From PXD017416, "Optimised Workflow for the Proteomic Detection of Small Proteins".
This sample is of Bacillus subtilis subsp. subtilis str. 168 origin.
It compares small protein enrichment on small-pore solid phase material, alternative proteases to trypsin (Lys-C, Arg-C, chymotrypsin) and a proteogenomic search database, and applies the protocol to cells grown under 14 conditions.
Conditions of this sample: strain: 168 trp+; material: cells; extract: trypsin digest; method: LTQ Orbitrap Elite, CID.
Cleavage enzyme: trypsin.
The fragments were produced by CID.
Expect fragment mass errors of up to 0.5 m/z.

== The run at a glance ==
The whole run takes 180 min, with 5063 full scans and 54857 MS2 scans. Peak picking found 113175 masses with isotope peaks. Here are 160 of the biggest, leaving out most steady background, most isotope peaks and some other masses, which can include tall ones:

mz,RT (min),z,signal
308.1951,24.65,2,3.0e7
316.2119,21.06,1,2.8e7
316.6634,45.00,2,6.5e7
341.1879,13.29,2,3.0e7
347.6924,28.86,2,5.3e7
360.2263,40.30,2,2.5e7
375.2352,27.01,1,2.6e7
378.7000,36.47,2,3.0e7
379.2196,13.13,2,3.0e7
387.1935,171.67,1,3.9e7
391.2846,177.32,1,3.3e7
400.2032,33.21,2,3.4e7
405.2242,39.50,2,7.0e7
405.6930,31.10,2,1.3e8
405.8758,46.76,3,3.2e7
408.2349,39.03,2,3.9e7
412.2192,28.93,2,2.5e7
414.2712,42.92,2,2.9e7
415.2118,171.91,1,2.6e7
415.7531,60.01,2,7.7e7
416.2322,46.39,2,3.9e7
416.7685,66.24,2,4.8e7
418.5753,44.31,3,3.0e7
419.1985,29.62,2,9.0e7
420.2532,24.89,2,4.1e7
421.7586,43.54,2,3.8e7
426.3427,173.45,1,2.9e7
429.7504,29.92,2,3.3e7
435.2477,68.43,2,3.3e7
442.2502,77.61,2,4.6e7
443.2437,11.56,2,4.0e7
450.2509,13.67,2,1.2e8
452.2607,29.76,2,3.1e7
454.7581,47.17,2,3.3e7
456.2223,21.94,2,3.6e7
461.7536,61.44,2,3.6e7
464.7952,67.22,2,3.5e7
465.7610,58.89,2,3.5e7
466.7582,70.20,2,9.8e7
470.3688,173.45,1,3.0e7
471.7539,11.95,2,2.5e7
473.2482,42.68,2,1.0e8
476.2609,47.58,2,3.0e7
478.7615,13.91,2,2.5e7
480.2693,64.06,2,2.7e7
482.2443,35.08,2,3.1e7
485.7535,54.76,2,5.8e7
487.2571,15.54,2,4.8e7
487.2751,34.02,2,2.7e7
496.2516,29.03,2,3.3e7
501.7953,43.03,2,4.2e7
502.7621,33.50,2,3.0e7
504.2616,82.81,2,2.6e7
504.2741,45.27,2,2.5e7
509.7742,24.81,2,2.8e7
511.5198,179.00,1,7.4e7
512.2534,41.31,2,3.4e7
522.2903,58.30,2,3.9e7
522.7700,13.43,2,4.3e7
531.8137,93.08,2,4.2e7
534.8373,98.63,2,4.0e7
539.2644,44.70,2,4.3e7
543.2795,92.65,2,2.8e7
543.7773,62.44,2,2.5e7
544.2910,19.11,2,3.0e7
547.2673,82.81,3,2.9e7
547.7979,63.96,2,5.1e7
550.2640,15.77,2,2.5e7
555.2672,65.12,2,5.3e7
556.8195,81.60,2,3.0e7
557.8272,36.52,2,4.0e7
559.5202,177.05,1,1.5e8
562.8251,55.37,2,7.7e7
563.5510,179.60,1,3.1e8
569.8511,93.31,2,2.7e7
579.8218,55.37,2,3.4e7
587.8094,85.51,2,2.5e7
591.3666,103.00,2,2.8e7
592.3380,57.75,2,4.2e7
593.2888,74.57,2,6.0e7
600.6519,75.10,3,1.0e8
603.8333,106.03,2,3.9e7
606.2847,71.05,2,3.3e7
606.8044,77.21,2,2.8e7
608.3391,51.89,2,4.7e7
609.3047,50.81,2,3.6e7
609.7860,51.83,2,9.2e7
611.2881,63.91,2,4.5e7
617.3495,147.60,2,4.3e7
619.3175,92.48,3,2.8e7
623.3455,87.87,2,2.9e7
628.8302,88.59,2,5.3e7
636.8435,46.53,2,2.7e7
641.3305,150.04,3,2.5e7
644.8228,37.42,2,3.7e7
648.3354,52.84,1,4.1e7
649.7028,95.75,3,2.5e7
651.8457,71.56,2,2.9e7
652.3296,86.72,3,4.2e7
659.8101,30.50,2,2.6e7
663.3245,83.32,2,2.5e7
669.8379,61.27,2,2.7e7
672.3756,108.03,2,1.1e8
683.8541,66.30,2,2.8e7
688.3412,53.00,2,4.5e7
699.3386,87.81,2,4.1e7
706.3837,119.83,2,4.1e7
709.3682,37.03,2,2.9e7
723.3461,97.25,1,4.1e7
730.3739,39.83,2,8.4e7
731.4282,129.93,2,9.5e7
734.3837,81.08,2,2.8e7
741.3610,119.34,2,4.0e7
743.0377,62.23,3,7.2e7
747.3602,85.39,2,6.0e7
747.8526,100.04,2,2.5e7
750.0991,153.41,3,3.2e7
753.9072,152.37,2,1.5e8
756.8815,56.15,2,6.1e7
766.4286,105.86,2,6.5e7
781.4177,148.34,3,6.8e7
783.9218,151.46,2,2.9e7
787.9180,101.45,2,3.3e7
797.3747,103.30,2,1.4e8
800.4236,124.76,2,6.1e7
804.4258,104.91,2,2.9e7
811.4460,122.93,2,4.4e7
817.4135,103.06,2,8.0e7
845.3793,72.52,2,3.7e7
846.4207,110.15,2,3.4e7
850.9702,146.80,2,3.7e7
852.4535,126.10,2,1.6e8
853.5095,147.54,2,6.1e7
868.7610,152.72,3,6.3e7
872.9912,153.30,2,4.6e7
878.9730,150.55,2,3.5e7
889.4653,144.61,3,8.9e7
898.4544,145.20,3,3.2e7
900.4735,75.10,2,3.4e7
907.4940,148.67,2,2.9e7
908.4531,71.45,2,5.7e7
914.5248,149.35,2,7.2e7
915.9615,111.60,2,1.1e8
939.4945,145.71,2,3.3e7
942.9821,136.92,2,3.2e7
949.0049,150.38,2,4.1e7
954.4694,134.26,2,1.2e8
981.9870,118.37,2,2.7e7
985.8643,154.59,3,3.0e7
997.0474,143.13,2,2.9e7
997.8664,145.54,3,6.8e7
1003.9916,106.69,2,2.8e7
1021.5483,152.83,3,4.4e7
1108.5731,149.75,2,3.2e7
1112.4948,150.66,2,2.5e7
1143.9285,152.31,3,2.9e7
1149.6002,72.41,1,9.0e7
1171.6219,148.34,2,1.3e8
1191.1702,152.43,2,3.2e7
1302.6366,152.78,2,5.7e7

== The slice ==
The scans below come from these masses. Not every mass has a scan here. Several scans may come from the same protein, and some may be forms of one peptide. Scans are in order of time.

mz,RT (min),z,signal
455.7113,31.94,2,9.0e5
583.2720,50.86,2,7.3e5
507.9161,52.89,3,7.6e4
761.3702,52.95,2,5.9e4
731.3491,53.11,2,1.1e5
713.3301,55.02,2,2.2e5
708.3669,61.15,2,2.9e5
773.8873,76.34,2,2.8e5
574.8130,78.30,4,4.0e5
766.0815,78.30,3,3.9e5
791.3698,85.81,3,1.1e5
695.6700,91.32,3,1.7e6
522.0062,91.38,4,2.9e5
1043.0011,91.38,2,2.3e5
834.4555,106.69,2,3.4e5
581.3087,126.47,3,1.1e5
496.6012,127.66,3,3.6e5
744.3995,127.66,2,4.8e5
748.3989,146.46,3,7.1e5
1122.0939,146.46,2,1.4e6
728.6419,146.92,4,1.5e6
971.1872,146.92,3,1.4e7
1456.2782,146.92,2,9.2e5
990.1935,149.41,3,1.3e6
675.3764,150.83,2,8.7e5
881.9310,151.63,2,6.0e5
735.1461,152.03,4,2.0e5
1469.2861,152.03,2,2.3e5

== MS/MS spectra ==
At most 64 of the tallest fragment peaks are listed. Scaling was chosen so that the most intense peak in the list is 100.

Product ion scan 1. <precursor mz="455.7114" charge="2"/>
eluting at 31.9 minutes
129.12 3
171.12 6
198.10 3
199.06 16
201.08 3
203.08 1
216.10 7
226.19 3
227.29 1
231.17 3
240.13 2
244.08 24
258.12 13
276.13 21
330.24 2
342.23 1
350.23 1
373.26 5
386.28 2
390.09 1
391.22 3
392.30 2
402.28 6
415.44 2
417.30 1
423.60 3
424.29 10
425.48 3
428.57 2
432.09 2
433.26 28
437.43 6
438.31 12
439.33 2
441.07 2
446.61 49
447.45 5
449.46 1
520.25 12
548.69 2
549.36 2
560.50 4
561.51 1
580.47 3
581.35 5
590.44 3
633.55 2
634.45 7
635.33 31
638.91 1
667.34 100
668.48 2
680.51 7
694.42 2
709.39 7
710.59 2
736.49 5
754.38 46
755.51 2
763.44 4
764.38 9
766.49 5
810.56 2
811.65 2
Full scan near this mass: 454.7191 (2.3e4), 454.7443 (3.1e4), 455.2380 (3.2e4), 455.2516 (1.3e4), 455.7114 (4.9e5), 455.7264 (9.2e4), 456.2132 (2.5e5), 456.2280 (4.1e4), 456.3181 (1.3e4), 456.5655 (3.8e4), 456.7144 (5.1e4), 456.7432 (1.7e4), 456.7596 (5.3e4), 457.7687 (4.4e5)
Peptide call: ENLDYEK [40%]
From: Sensor histidine kinase YclK (yclK, P94414), if the peptide is right
Assignments:
y5	667.34
precursor-H2O++	446.61
b5	635.33
b2	244.08
y2	276.13
y2-H2O	258.12
b6 or y6-NH3	764.38
a2	216.10
y6-H2O	763.44
y6++	391.22
y1-H2O	129.12
b2-H2O	226.19
y5 M+1	668.48

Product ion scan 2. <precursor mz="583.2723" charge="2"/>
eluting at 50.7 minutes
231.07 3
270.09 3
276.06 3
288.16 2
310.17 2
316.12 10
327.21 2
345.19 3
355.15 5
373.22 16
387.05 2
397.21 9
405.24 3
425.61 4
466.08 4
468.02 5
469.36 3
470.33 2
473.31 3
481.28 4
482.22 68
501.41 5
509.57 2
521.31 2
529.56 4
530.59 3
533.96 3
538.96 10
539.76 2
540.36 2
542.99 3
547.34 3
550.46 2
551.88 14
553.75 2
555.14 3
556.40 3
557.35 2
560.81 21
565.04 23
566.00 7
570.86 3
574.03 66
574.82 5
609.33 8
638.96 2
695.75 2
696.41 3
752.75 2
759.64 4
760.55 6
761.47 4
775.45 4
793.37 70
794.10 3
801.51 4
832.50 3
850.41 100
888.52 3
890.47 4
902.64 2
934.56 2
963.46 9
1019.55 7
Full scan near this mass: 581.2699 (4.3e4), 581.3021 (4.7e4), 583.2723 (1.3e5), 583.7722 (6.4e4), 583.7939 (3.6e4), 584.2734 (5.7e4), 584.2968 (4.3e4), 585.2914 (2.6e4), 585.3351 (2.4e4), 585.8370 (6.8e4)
Peptide call: SDIGPSGFEEK [99%]
From: Uncharacterized acetyltransferase YvcN (yvcN, O06977)
Assignments:
y8	850.41
y7	793.37
y9++	482.22
precursor-H2O++	574.03
b4	373.22
b3	316.12
y9	963.46
y7++	397.21
y5	609.33
b10	1019.55
b4-H2O	355.15
y7-H2O	775.45
b9	890.47
a4	345.19
y6	696.41
y3	405.24
a3	288.16

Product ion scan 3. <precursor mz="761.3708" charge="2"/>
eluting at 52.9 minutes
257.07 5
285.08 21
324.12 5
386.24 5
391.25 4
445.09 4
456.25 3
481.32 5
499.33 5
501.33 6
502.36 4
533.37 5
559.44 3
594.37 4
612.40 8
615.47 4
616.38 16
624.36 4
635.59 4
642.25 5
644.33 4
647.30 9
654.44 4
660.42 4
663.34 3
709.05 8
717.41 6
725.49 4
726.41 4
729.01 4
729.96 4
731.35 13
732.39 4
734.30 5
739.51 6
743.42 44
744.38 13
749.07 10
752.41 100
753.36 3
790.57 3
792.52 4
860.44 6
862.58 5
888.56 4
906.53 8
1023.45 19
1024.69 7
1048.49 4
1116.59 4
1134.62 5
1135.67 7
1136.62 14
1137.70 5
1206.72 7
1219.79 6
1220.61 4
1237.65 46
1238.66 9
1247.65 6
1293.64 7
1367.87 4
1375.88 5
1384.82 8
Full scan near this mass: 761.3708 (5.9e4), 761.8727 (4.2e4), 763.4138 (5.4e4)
Peptide call: HFTIYEN(deam)GGNIQK [99%]
From: Uncharacterized acetyltransferase YvcN (yvcN, O06977)
Assignments:
precursor-H2O++	752.41
y11	1237.65
b2	285.08
y9	1023.45
y6	616.38
y10	1136.62
y7	731.35
y11 M+1	1238.66
y12	1384.82
b7	906.53
b11	1247.65
y8	860.44
b4-H2O	481.32
y10 M+1	1137.70
b4	499.33
b10	1134.62
b3	386.24
b7-H2O	888.56
b5-H2O	644.33
y7 M+1	732.39
b10-H2O	1116.59
y4	502.36
y5	559.44

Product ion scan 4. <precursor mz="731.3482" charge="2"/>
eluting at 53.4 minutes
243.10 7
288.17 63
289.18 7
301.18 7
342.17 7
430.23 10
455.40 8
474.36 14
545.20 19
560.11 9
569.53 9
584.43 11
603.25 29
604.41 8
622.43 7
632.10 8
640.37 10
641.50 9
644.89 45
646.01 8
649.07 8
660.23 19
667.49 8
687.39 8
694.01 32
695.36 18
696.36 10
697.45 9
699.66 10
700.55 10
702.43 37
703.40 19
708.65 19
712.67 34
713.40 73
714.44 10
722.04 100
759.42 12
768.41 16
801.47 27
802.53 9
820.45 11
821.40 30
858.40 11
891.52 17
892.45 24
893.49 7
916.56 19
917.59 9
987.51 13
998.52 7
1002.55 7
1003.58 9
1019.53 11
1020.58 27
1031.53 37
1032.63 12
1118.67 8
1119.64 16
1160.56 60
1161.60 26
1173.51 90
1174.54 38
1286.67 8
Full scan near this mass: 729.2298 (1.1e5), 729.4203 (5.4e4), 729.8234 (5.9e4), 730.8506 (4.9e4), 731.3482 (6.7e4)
Peptide call: none found

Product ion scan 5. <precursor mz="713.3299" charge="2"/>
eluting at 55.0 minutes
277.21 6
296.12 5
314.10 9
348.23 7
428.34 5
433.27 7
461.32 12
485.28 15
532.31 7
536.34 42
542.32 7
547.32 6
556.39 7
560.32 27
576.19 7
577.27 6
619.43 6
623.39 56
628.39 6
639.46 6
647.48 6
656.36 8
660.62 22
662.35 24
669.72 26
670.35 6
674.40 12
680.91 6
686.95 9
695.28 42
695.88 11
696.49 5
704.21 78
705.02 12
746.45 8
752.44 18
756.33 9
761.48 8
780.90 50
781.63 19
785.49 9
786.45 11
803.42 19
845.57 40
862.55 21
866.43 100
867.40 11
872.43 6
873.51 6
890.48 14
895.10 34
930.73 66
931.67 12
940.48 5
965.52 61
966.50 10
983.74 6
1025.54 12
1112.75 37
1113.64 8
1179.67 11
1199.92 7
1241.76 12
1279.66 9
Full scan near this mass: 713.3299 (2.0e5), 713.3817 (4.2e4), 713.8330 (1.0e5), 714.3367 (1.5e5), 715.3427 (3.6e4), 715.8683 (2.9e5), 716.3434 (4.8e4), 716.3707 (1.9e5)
Peptide call: SPEFVNESPYEK [99%]
From: Glycine cleavage system H protein (gcvH, O32174)
Assignments:
y7	866.43
precursor-H2O++	704.21
y8	965.52
y5	623.39
y4	536.34
y9	1112.75
b5	560.32
b7	803.42
y6	752.44
b8	890.48
y10	1241.76
b4	461.32
b6	674.40
y7 M+1	867.40
b7-NH3	786.45
y8 M+1	966.50
b3	314.10
b11	1279.66
b7-H2O	785.49
b6-H2O	656.36
y9 M+1	1113.64
a5	532.31
a4	433.27
b5-H2O	542.32
b8-NH3	873.51
b8-H2O	872.43
b3-H2O	296.12

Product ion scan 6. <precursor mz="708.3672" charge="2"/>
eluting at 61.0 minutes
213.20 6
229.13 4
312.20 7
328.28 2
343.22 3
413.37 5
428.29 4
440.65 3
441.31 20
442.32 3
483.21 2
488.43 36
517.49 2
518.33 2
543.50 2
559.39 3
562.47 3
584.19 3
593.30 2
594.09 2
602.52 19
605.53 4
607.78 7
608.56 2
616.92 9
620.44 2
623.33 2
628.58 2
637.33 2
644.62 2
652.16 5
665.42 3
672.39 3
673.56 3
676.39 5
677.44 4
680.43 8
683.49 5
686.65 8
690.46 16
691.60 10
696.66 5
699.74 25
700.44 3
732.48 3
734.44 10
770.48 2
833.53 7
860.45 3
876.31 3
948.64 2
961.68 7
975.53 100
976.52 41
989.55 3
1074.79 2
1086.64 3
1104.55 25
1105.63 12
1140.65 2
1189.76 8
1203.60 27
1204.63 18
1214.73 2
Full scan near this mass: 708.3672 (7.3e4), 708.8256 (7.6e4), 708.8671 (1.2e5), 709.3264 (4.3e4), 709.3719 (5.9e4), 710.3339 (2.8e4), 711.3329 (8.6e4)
Peptide call: IVVEPSDASEIEK [99%]
From: Glycine cleavage system H protein (gcvH, O32174)
Assignments:
y9	975.53
y9 M+1	976.52
y9++	488.43
y11	1203.60
y10	1104.55
b4	441.31
y11++	602.52
y11 M+1	1204.63
y10 M+1	1105.63
b3	312.20
b2	213.20
y6	676.39
a4	413.37
b4 M+1	442.32
y8-H2O	860.45
b11	1140.65
y4	518.33

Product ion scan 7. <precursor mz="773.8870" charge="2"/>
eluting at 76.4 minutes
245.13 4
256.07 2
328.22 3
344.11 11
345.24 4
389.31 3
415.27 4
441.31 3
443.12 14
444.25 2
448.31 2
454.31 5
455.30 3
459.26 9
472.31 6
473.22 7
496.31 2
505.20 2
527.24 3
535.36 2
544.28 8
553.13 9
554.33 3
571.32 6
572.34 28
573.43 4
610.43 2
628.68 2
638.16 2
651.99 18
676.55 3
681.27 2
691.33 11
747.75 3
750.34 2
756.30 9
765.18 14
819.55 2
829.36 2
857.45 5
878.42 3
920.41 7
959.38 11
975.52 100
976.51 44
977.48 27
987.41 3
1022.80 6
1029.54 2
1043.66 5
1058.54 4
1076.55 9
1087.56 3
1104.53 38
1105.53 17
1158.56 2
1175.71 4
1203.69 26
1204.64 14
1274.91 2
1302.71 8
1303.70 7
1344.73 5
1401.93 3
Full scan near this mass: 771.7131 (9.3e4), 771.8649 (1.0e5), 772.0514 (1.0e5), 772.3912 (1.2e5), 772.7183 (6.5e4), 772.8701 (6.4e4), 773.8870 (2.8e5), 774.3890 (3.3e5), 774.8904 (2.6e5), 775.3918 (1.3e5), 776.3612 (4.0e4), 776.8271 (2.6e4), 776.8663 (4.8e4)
Relative to scan 6, the neutral mass is about 131.04 Da heavier. The peaks in common include scan 6's y6, y9, y10 and y11. Moved by the same mass: that scan's b2 to 344.11 (b3 here), b3 to 443.12 (b4 here), b4 to 572.34 (b5 here).
Peptide call: MIVVEPSDASEIEK [99%]
From: Glycine cleavage system H protein (gcvH, O32174)
Assignments:
y9	975.52
y9 M+1	976.51
y10	1104.53
b5	572.34
y11	1203.69
y12++	651.99
y10 M+1	1105.53
b4	443.12
precursor-H2O++	765.18
y11 M+1	1204.64
b3	344.11
b7	756.30
y10++	553.13
y12	1302.71
y12 M+1	1303.70
a4	415.27
b2	245.13
b5 M+1	573.43
y10-NH3	1087.56
y6	676.55
y3	389.31
y8	878.42
b10	1029.54
b4 M+1	444.25
b11	1158.56

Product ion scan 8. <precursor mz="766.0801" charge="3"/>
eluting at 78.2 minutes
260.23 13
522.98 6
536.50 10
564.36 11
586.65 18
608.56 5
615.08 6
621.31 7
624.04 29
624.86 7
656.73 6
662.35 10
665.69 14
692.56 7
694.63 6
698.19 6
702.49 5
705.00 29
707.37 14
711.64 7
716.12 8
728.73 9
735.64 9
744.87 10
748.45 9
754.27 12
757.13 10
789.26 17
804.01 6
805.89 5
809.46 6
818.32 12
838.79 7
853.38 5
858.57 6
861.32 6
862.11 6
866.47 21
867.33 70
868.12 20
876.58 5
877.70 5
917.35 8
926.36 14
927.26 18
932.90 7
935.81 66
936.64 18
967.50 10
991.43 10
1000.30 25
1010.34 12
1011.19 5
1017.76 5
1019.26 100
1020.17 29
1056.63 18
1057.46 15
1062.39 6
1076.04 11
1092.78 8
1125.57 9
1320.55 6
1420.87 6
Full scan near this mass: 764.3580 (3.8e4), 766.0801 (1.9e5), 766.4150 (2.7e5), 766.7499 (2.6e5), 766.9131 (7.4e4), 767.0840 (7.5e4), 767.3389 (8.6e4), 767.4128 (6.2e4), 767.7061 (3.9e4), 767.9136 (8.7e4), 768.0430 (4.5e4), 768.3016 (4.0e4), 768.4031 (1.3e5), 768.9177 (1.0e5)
Peptide call: IALEHGVRPVVGTTGFSEADLK [99%]
From: 4-hydroxy-tetrahydrodipicolinate reductase (dapB, P42976)
Assignments:
b20++	1019.26
y17++	867.33
y18++	935.81
y18+++	624.04
y20+++	705.00
y19++	1000.30
y8	866.47
y20++	1056.63
b11++	586.65
y15++	789.26
b13++	665.69
b18++	926.36
y2	260.23
b20-H2O++	1010.34
b16++	818.32
b5	564.36
b21++	1076.04
y6	662.35
y9	967.50
b15++	744.87
y21+++	728.73
y11	1125.57
b15-H2O++	735.64
b14++	716.12
y16++	838.79
b6	621.31
b12++	615.08
y7	809.46
y14	1420.87
b8	876.58

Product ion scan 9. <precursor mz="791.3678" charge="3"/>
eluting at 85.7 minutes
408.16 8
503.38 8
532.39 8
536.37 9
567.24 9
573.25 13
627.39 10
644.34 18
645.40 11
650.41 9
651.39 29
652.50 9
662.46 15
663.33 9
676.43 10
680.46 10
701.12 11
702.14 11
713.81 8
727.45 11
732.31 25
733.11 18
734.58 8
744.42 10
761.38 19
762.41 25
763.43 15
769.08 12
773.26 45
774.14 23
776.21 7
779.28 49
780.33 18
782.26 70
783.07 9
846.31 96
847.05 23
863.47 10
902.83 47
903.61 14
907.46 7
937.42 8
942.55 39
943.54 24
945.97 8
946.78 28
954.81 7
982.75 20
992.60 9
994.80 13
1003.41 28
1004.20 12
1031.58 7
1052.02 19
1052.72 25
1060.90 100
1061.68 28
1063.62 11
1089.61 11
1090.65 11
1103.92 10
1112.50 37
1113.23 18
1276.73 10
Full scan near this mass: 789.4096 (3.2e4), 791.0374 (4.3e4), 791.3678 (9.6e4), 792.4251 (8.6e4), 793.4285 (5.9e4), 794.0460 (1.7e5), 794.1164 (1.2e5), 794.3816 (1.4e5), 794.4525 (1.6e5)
Peptide call: SYDNSIVKPNYFYQ(deam)DKPYE via the M+1 peak [60%]; or SYDNSIVKPN(deam)YFYQDKPYE via the M+1 peak [25%]
From: Nitric oxide synthase oxygenase (nos, O34453)
Assignments under the best match:
y17++	1060.90
y13++	846.31
b7	779.28
y14++	902.83
b18++	1112.50
y5	651.39
y16++	1003.41
y15++	946.78
b16++	982.75
b7-H2O	761.38
y8	1090.65
b6	680.46
y9++	627.39
b5	567.24
y5 M+1	652.50
y4	536.37
y3	408.16
b8	907.46

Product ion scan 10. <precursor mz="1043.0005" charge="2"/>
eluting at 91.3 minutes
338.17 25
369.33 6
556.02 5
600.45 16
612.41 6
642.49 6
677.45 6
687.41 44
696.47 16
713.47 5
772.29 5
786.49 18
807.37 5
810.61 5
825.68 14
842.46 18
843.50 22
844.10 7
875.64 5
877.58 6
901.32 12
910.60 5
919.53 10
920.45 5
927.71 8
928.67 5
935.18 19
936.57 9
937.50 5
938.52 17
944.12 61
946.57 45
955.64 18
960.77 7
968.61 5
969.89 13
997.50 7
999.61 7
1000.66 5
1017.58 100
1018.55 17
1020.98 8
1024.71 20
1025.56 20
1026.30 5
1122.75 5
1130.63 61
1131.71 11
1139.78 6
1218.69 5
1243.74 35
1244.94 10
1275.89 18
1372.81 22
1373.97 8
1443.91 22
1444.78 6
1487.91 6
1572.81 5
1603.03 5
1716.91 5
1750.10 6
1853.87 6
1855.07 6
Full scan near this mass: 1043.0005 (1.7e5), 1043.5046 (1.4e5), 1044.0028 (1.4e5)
Peptide call: TPHFDLVGAIDHTYDQQK [90%]
From: 4-hydroxy-tetrahydrodipicolinate reductase (dapB, P42976)
Assignments:
y8-NH3	1017.58
y16++	944.12
y16-H2O++	935.18
y8-NH3 M+1	1018.55
b9	938.52
b17++	969.89
y7-H2O	901.32
y7	919.53
y13	1487.91
y10	1218.69
y15++	875.64
a9	910.60
b7	810.61

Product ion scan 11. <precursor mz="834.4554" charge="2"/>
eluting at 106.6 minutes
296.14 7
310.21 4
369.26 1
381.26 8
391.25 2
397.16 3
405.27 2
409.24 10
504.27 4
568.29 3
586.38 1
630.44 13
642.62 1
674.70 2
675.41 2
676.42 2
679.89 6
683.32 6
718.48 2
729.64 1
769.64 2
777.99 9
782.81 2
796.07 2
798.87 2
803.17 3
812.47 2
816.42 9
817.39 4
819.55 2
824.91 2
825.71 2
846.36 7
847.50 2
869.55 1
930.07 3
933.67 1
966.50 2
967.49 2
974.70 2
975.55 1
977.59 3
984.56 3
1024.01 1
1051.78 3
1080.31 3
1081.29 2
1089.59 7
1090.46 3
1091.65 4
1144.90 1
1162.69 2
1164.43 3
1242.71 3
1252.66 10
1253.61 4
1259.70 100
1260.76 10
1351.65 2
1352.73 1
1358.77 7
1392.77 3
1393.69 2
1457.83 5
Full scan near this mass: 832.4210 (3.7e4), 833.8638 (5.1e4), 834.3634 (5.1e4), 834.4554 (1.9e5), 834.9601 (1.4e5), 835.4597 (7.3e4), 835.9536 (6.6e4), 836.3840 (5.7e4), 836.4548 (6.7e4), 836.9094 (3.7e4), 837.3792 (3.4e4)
Peptide call: LPVVPANMQTIIDEK [99%]
From: GMP reductase (guaC, O05269)
Assignments:
y11	1259.70
y11++	630.44
b4	409.24
y14++	777.99
a4	381.26
y7	846.36
y12	1358.77
y12++	679.89
y13	1457.83
y4	504.27
b3	310.21
y9	1091.65
b13	1392.77
b10	1051.78
y11-NH3	1242.71
y8	977.59
y10	1162.69
y6	718.48
y7 M+1	847.50
b13 M+1	1393.69

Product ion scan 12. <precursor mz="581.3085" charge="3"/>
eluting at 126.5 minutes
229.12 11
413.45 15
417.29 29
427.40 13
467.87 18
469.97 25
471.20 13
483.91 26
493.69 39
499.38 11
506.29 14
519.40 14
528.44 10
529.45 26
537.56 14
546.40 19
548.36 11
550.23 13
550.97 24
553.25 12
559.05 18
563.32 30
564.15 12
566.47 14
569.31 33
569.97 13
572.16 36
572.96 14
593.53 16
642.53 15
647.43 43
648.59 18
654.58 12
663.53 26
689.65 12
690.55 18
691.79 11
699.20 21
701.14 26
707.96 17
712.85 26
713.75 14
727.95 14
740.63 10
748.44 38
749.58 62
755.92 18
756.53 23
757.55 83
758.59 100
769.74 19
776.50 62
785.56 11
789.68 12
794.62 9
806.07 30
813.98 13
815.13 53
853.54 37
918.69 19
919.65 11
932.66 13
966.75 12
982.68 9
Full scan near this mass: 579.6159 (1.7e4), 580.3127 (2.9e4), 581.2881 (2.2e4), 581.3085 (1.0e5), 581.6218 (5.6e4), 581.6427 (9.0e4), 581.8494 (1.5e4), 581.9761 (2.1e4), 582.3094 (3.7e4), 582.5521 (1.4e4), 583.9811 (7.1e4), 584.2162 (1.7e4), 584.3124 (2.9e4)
Peptide call: IDVIHQFIETEIER [99%]
From: Uncharacterized protein YcgL (ycgL, P94389)
Assignments:
y12++	757.55
y6	776.50
y13++	815.13
y5	647.43
b7	853.54
y3	417.29
b8++	483.91
b11++	663.53
y4	546.40
y5 M+1	648.59
y11++	707.96
b7++	427.40
b11-H2O++	654.58
b9++	548.36
b2	229.12

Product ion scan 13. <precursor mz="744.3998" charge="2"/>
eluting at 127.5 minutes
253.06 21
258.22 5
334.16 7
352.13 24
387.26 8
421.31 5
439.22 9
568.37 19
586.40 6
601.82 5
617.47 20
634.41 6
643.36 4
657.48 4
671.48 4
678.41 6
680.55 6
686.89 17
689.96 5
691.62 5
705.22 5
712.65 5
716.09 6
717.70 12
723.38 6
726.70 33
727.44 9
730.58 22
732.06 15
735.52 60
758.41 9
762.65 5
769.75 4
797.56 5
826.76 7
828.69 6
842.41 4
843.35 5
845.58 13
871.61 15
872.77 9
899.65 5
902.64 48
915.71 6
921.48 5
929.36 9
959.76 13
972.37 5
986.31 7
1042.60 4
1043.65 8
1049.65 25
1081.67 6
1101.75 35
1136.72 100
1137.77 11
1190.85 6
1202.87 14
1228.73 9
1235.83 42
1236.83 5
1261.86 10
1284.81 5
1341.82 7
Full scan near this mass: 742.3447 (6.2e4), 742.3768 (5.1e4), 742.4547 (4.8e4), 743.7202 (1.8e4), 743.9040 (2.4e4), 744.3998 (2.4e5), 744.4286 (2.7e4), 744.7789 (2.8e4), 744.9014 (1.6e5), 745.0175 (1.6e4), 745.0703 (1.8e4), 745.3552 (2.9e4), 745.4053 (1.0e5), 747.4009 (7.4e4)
Peptide call: DHVSFGDLPLFLK [99%]
From: Uncharacterized acetyltransferase YvcN (yvcN, O06977)
Assignments:
y10	1136.72
precursor-H2O++	735.52
y8	902.64
y11	1235.83
y9	1049.65
b3	352.13
y6	730.58
b2	253.06
y5	617.47
b5-H2O	568.37
y12++	686.89
b8	871.61
y7	845.58
y10 M+1	1137.77
b7	758.41
b8 M+1	872.77
b4	439.22
b11	1228.73
b3-H2O	334.16
b12	1341.82
b5	586.40
b10	1081.67
y11 M+1	1236.83
b4-H2O	421.31
b6	643.36

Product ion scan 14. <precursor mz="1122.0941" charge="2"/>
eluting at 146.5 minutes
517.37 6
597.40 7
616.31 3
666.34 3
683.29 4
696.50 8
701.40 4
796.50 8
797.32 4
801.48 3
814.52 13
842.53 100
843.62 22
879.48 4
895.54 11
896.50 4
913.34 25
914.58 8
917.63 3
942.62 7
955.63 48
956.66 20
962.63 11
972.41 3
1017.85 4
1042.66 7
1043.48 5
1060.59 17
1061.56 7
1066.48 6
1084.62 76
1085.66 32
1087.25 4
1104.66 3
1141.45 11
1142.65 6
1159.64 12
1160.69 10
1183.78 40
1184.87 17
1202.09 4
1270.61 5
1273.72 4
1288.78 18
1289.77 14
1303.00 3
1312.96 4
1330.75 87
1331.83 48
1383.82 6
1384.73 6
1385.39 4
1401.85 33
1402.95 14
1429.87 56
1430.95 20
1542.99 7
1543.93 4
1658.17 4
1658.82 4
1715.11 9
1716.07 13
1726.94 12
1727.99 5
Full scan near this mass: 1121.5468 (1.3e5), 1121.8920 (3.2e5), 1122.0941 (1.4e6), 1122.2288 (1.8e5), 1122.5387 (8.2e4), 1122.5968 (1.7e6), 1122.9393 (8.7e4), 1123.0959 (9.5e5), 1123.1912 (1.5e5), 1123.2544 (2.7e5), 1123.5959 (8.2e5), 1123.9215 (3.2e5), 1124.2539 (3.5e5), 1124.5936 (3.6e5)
Peptide call: AQSELGDIVFVELPEVGAEIK [99%]
From: Glycine cleavage system H protein (gcvH, O32174)
Assignments:
y8	842.53
y12	1330.75
y10	1084.62
y13	1429.87
y9	955.63
y12 M+1	1331.83
y11	1183.78
b13	1401.85
y10 M+1	1085.66
b9	913.34
y8 M+1	843.62
y9 M+1	956.66
y13 M+1	1430.95
b12	1288.78
b10	1060.59
y11 M+1	1184.87
b12 M+1	1289.77
b13 M+1	1402.95
b8	814.52
b11	1159.64
b16	1726.94
b9-H2O	895.54
b11 M+1	1160.69
y16	1715.11
b8-H2O	796.50
y14	1542.99
b10 M+1	1061.56
b10-H2O	1042.66
y5	517.37
b13-H2O	1383.82
b16 M+1	1727.99
b12-H2O	1270.61
y14 M+1	1543.93
b7	701.40
b7-H2O	683.29
y6	616.31

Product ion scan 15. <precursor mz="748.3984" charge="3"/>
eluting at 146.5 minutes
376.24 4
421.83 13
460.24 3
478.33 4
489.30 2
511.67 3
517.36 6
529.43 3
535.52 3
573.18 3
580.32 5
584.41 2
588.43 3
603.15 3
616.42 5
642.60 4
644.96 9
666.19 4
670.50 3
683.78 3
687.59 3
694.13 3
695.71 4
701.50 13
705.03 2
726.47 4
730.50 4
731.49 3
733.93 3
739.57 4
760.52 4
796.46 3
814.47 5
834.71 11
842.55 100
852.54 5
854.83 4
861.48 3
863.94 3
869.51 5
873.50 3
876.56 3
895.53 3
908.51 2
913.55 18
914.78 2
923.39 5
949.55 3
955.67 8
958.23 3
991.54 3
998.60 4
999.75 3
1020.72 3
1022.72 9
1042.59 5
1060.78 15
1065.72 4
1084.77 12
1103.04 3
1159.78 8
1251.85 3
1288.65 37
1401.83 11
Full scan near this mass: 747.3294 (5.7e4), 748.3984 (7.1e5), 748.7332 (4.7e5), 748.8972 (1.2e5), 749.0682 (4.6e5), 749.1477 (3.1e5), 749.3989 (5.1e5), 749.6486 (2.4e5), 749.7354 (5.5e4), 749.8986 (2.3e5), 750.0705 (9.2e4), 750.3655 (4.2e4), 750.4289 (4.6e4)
Same neutral mass as scan 14, at another charge and at about the same time. Recurring here: scan 14's b11, b12, b13, y5, y6, y8, y9 and y10.
Peptide call: AQSELGDIVFVELPEVGAEIK [99%]
From: Glycine cleavage system H protein (gcvH, O32174)
Assignments:
y8	842.55
b12	1288.65
b9	913.55
b10	1060.78
b7 or b13++	701.50
y8++	421.83
y10	1084.77
b13	1401.83
y19++	1022.72
b12++	644.96
b11	1159.78
y9	955.67
y5	517.36
b10-H2O	1042.59
y6	616.42
y12++	666.19
y9++	478.33
b5	529.43
b9-H2O	895.53
b8-H2O	796.46

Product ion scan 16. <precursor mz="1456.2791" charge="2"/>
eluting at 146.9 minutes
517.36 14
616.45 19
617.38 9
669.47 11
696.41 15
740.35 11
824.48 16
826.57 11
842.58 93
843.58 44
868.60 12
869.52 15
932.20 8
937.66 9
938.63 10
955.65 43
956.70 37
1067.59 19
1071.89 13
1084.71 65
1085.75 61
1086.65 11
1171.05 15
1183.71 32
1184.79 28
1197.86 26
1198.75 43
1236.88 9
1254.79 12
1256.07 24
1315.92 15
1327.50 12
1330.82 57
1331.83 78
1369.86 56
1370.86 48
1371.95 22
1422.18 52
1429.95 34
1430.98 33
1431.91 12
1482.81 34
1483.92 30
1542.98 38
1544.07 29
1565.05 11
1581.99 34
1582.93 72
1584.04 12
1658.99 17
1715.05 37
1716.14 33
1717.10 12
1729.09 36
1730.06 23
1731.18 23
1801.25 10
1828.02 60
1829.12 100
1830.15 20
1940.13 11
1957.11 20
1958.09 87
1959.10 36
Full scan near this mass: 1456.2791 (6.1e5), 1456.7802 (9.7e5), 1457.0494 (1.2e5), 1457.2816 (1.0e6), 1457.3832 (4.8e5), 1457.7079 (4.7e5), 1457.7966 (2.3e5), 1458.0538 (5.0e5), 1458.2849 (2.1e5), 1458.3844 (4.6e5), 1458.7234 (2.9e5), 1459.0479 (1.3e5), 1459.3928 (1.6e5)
Compared with scan 14, the neutral mass is about 668.37 Da heavier. Shared peaks include scan 14's y6, y8, y10, y11, y12, y13, y14 and y16. Shifted by that mass: scan 14's b7 to 1369.86 (b13 here), b8 to 1482.81 (b14 here), b9 to 1581.99 (b15 here), b10 to 1729.09 (b16 here).
Peptide call: IGITHFAQSELGDIVFVELPEVGAEIK [99%]
From: Glycine cleavage system H protein (gcvH, O32174)
Assignments:
y8	842.58
y10	1084.71
y17 or b17	1828.02
y12	1330.82
b13	1369.86
b13 M+1	1370.86
y8 M+1	843.58
y9 or b9	955.65
y14	1542.98
y16	1715.05
b16	1729.09
b15	1581.99
y13	1429.95
b14	1482.81
y13 M+1	1430.98
y16 M+1	1716.14
y11	1183.71
b14 M+1	1483.92
y14 M+1	1544.07
y11 M+1	1184.79
b11	1197.86
b16 M+1	1730.06
b18 or y18	1957.11
b10-NH3	1067.59
y6	616.45
y8-H2O	824.48
y5	517.36
b12	1254.79
b8	868.60
b6	669.47
b18-NH3 or y18-NH3	1940.13
b9-NH3 or y9-NH3	938.63
y6 M+1	617.38
y9-H2O or b9-H2O	937.66
b12-H2O	1236.88

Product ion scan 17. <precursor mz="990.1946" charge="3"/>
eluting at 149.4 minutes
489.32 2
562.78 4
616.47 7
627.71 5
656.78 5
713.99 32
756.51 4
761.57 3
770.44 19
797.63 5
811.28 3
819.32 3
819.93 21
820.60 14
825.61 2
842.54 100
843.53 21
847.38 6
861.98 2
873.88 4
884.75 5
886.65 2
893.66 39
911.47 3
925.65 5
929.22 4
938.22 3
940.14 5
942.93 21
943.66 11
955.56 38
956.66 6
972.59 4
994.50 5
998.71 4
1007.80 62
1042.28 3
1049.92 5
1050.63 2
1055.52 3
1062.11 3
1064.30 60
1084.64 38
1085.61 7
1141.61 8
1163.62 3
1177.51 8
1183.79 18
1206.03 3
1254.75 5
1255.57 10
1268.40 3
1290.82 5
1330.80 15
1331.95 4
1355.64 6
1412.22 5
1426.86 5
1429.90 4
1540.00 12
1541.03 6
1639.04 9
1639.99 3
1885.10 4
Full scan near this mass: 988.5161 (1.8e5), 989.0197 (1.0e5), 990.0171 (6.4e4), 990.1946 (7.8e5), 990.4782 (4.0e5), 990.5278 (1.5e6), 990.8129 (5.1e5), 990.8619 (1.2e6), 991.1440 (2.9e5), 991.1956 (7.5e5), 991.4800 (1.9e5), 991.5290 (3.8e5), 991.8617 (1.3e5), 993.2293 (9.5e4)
Peptide call: IGITH(cam)FAQSELGDIVFVELPEVGAEIK [30%]; or (cam)-IGITHFAQSELGDIVFVELPEVGAEIK [20%]
The peaks do not settle the modification site.
From: Glycine cleavage system H protein (gcvH, O32174), if the peptide is right
Assignments under the best match:
y8	842.54
b18++	1007.80
b19++	1064.30
b16++	893.66
y9	955.56
y10	1084.64
b13++	713.99
b15++	819.93
y8 M+1	843.53
b17++	942.93
b14++	770.44
y11	1183.79
y12	1330.80
b14	1540.00
b23++	1255.57
b15	1639.04
b10	1141.61
y10 M+1	1085.61
y6	616.47
y9 M+1	956.66
b14 M+1	1541.03
b9-H2O	994.50
b13	1426.86
b8	925.65
b7	797.63
b24++	1290.82
b11	1254.75
y13	1429.90
b17	1885.10
b18-H2O++	998.71
y12 M+1	1331.95
b14-H2O++	761.57

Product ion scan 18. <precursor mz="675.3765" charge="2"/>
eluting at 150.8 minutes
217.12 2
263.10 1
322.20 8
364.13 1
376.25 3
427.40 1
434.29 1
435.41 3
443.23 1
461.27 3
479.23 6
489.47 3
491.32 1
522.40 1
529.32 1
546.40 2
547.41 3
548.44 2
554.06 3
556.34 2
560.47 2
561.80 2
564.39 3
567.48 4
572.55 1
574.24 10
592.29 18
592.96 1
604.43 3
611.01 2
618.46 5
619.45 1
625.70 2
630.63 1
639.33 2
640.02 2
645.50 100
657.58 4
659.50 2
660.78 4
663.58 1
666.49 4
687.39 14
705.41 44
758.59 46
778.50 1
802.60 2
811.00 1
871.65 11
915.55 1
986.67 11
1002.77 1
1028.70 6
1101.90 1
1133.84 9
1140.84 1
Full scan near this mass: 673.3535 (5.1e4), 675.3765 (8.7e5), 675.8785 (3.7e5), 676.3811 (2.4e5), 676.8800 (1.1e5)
Peptide call: TDFDLLPLIFR [99%]
From: Nitric oxide synthase oxygenase (nos, O34453)
Assignments:
y5	645.50
y6	758.59
b6	705.41
b5	592.29
b6-H2O	687.39
y8	986.67
y7	871.65
b5-H2O	574.24
y9	1133.84
y2	322.20
b4	479.23
b9	1028.70
precursor-H2O++	666.49
y9++	567.48
b4-H2O	461.27
y3	435.41
a5	564.39
b8	915.55

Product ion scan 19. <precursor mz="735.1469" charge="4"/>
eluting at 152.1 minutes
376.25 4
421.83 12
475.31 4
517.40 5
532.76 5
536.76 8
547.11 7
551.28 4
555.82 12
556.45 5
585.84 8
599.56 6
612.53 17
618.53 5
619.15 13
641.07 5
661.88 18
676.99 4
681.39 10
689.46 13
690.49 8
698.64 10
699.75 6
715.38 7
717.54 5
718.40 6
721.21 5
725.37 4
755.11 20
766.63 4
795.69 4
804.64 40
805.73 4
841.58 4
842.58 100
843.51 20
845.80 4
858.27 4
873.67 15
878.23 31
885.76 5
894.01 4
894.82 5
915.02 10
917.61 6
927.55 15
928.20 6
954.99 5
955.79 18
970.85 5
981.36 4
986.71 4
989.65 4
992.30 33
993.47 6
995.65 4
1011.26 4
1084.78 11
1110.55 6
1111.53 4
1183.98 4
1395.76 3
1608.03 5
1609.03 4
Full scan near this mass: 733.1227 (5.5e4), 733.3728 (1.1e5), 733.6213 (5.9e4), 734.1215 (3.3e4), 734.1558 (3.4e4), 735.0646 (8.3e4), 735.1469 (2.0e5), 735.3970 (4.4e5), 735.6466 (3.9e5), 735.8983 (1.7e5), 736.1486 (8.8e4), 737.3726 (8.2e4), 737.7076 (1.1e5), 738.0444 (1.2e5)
Against scan 16, this peptide measures about 26.01 Da heavier. Shared peaks include scan 16's y5, y8, y10 and y11. Shifted by that mass: scan 16's b8 to 894.82, b13 to 1395.76, b15 to 1608.03.
Peptide call: (+26)-IGITHFAQSELGDIVFVELPEVGAEIK [55%]
From: Glycine cleavage system H protein (gcvH, O32174), if the peptide is right
Assignments:
y8	842.58
b15++	804.64
b18++	992.30
b16++	878.23
b14++	755.11
y8 M+1	843.51
y9	955.79
b11++	612.53
b17++	927.55
b13-H2O++	689.46
b10++	555.82
y8++	421.83
y10	1084.78
b13++	698.64
y6-NH3	599.56
b10	1110.55
b15	1608.03
b12++	641.07
b8	894.82
y5	517.40
y16++	858.27
b10 M+1	1111.53
b7	766.63
b15 M+1	1609.03
y11	1183.98
b13	1395.76

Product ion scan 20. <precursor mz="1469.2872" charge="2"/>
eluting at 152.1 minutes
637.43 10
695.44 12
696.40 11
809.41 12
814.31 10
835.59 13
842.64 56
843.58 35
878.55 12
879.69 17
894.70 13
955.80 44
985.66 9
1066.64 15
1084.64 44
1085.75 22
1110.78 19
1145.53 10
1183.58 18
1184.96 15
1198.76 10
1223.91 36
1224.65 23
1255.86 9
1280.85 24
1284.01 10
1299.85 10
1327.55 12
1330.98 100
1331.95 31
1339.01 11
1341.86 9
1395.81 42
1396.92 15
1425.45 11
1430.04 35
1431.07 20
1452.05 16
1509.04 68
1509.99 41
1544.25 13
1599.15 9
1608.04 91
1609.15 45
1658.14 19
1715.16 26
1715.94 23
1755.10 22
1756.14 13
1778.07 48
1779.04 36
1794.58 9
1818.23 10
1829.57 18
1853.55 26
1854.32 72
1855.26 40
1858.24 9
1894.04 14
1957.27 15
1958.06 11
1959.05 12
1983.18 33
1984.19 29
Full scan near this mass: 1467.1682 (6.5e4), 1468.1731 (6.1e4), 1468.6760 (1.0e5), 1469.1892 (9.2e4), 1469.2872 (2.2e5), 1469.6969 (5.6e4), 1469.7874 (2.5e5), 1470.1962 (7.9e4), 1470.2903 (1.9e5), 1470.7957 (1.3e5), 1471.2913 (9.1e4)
Peptide call: (+26)-IGITHFAQSELGDIVFVELPEVGAEIK [40%]
From: Glycine cleavage system H protein (gcvH, O32174), if the peptide is right
Assignments:
y12	1330.98
b15	1608.04
b17	1854.32
b14	1509.04
y8	842.64
b15 M+1	1609.15
y10	1084.64
y9	955.80
b13	1395.81
b14 M+1	1509.99
b17 M+1	1855.26
b11	1223.91
y13	1430.04
y8 M+1	843.58
b18	1983.18
y12 M+1	1331.95
b18 M+1	1984.19
y16	1715.16
b12	1280.85
b16	1755.10
y10 M+1	1085.75
y13 M+1	1431.07
b10	1110.78
y15	1658.14
y18	1957.27
b13 M+1	1396.92
b16 M+1	1756.14
b8	894.70
b6	695.44

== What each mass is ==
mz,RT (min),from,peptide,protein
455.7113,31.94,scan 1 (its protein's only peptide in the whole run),ENLDYEK (only a guess),"yclK, if the peptide is right (rests on one peptide)"
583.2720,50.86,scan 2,SDIGPSGFEEK,yvcN
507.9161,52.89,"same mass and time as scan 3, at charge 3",HFTIYEN(deam)GGNIQK,yvcN
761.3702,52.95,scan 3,HFTIYEN(deam)GGNIQK,yvcN
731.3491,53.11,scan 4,unknown,-
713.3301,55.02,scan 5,SPEFVNESPYEK,gcvH
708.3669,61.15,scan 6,IVVEPSDASEIEK,gcvH
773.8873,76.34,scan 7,MIVVEPSDASEIEK,gcvH
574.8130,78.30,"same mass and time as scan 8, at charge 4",IALEHGVRPVVGTTGFSEADLK,dapB
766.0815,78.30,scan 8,IALEHGVRPVVGTTGFSEADLK,dapB
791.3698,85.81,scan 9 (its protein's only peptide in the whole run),SYDNSIVKPNYFYQ(deam)DKPYE via the M+1 peak (uncertain),nos (rests on one peptide)
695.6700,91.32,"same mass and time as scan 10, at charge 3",TPHFDLVGAIDHTYDQQK,dapB
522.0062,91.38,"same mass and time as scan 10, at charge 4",TPHFDLVGAIDHTYDQQK,dapB
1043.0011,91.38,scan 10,TPHFDLVGAIDHTYDQQK,dapB
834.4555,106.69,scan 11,LPVVPANMQTIIDEK,guaC
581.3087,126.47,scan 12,IDVIHQFIETEIER,ycgL
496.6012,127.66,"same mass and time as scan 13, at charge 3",DHVSFGDLPLFLK,yvcN
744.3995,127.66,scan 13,DHVSFGDLPLFLK,yvcN
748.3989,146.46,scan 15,AQSELGDIVFVELPEVGAEIK,gcvH
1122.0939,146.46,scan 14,AQSELGDIVFVELPEVGAEIK,gcvH
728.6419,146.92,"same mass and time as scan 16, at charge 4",IGITHFAQSELGDIVFVELPEVGAEIK,gcvH
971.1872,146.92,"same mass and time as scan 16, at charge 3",IGITHFAQSELGDIVFVELPEVGAEIK,gcvH
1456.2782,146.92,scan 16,IGITHFAQSELGDIVFVELPEVGAEIK,gcvH
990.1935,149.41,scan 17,IGITH(cam)FAQSELGDIVFVELPEVGAEIK (only a guess),"gcvH, if the peptide is right"
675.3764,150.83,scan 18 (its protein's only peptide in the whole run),TDFDLLPLIFR,nos (rests on one peptide)
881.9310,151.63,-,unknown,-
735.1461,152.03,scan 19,(+26)-IGITHFAQSELGDIVFVELPEVGAEIK (uncertain),"gcvH, if the peptide is right"
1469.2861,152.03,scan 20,(+26)-IGITHFAQSELGDIVFVELPEVGAEIK (only a guess),"gcvH, if the peptide is right"

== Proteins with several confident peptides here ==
- Scans 2, 3 and 13: 3 peptides of Uncharacterized acetyltransferase YvcN (yvcN, O06977). These scans cover residues 20-32 and 225-248 of its 254 residues.
- Scans 5, 6, 7, 14, 15 and 16: 5 peptides of Glycine cleavage system H protein (gcvH, O32174). These scans cover residues 25-51, 86-97 and 100-113 of its 127 residues. Scans 17, 19 and 20 may belong here too.
- Scans 8 and 10: 2 peptides of 4-hydroxy-tetrahydrodipicolinate reductase (dapB, P42976). These scans cover residues 28-45 and 89-110 of its 267 residues.
- Scans 9 and 18: 2 peptides of Nitric oxide synthase oxygenase (nos, O34453). These scans cover residues 165-175 and 345-363 of its 363 residues.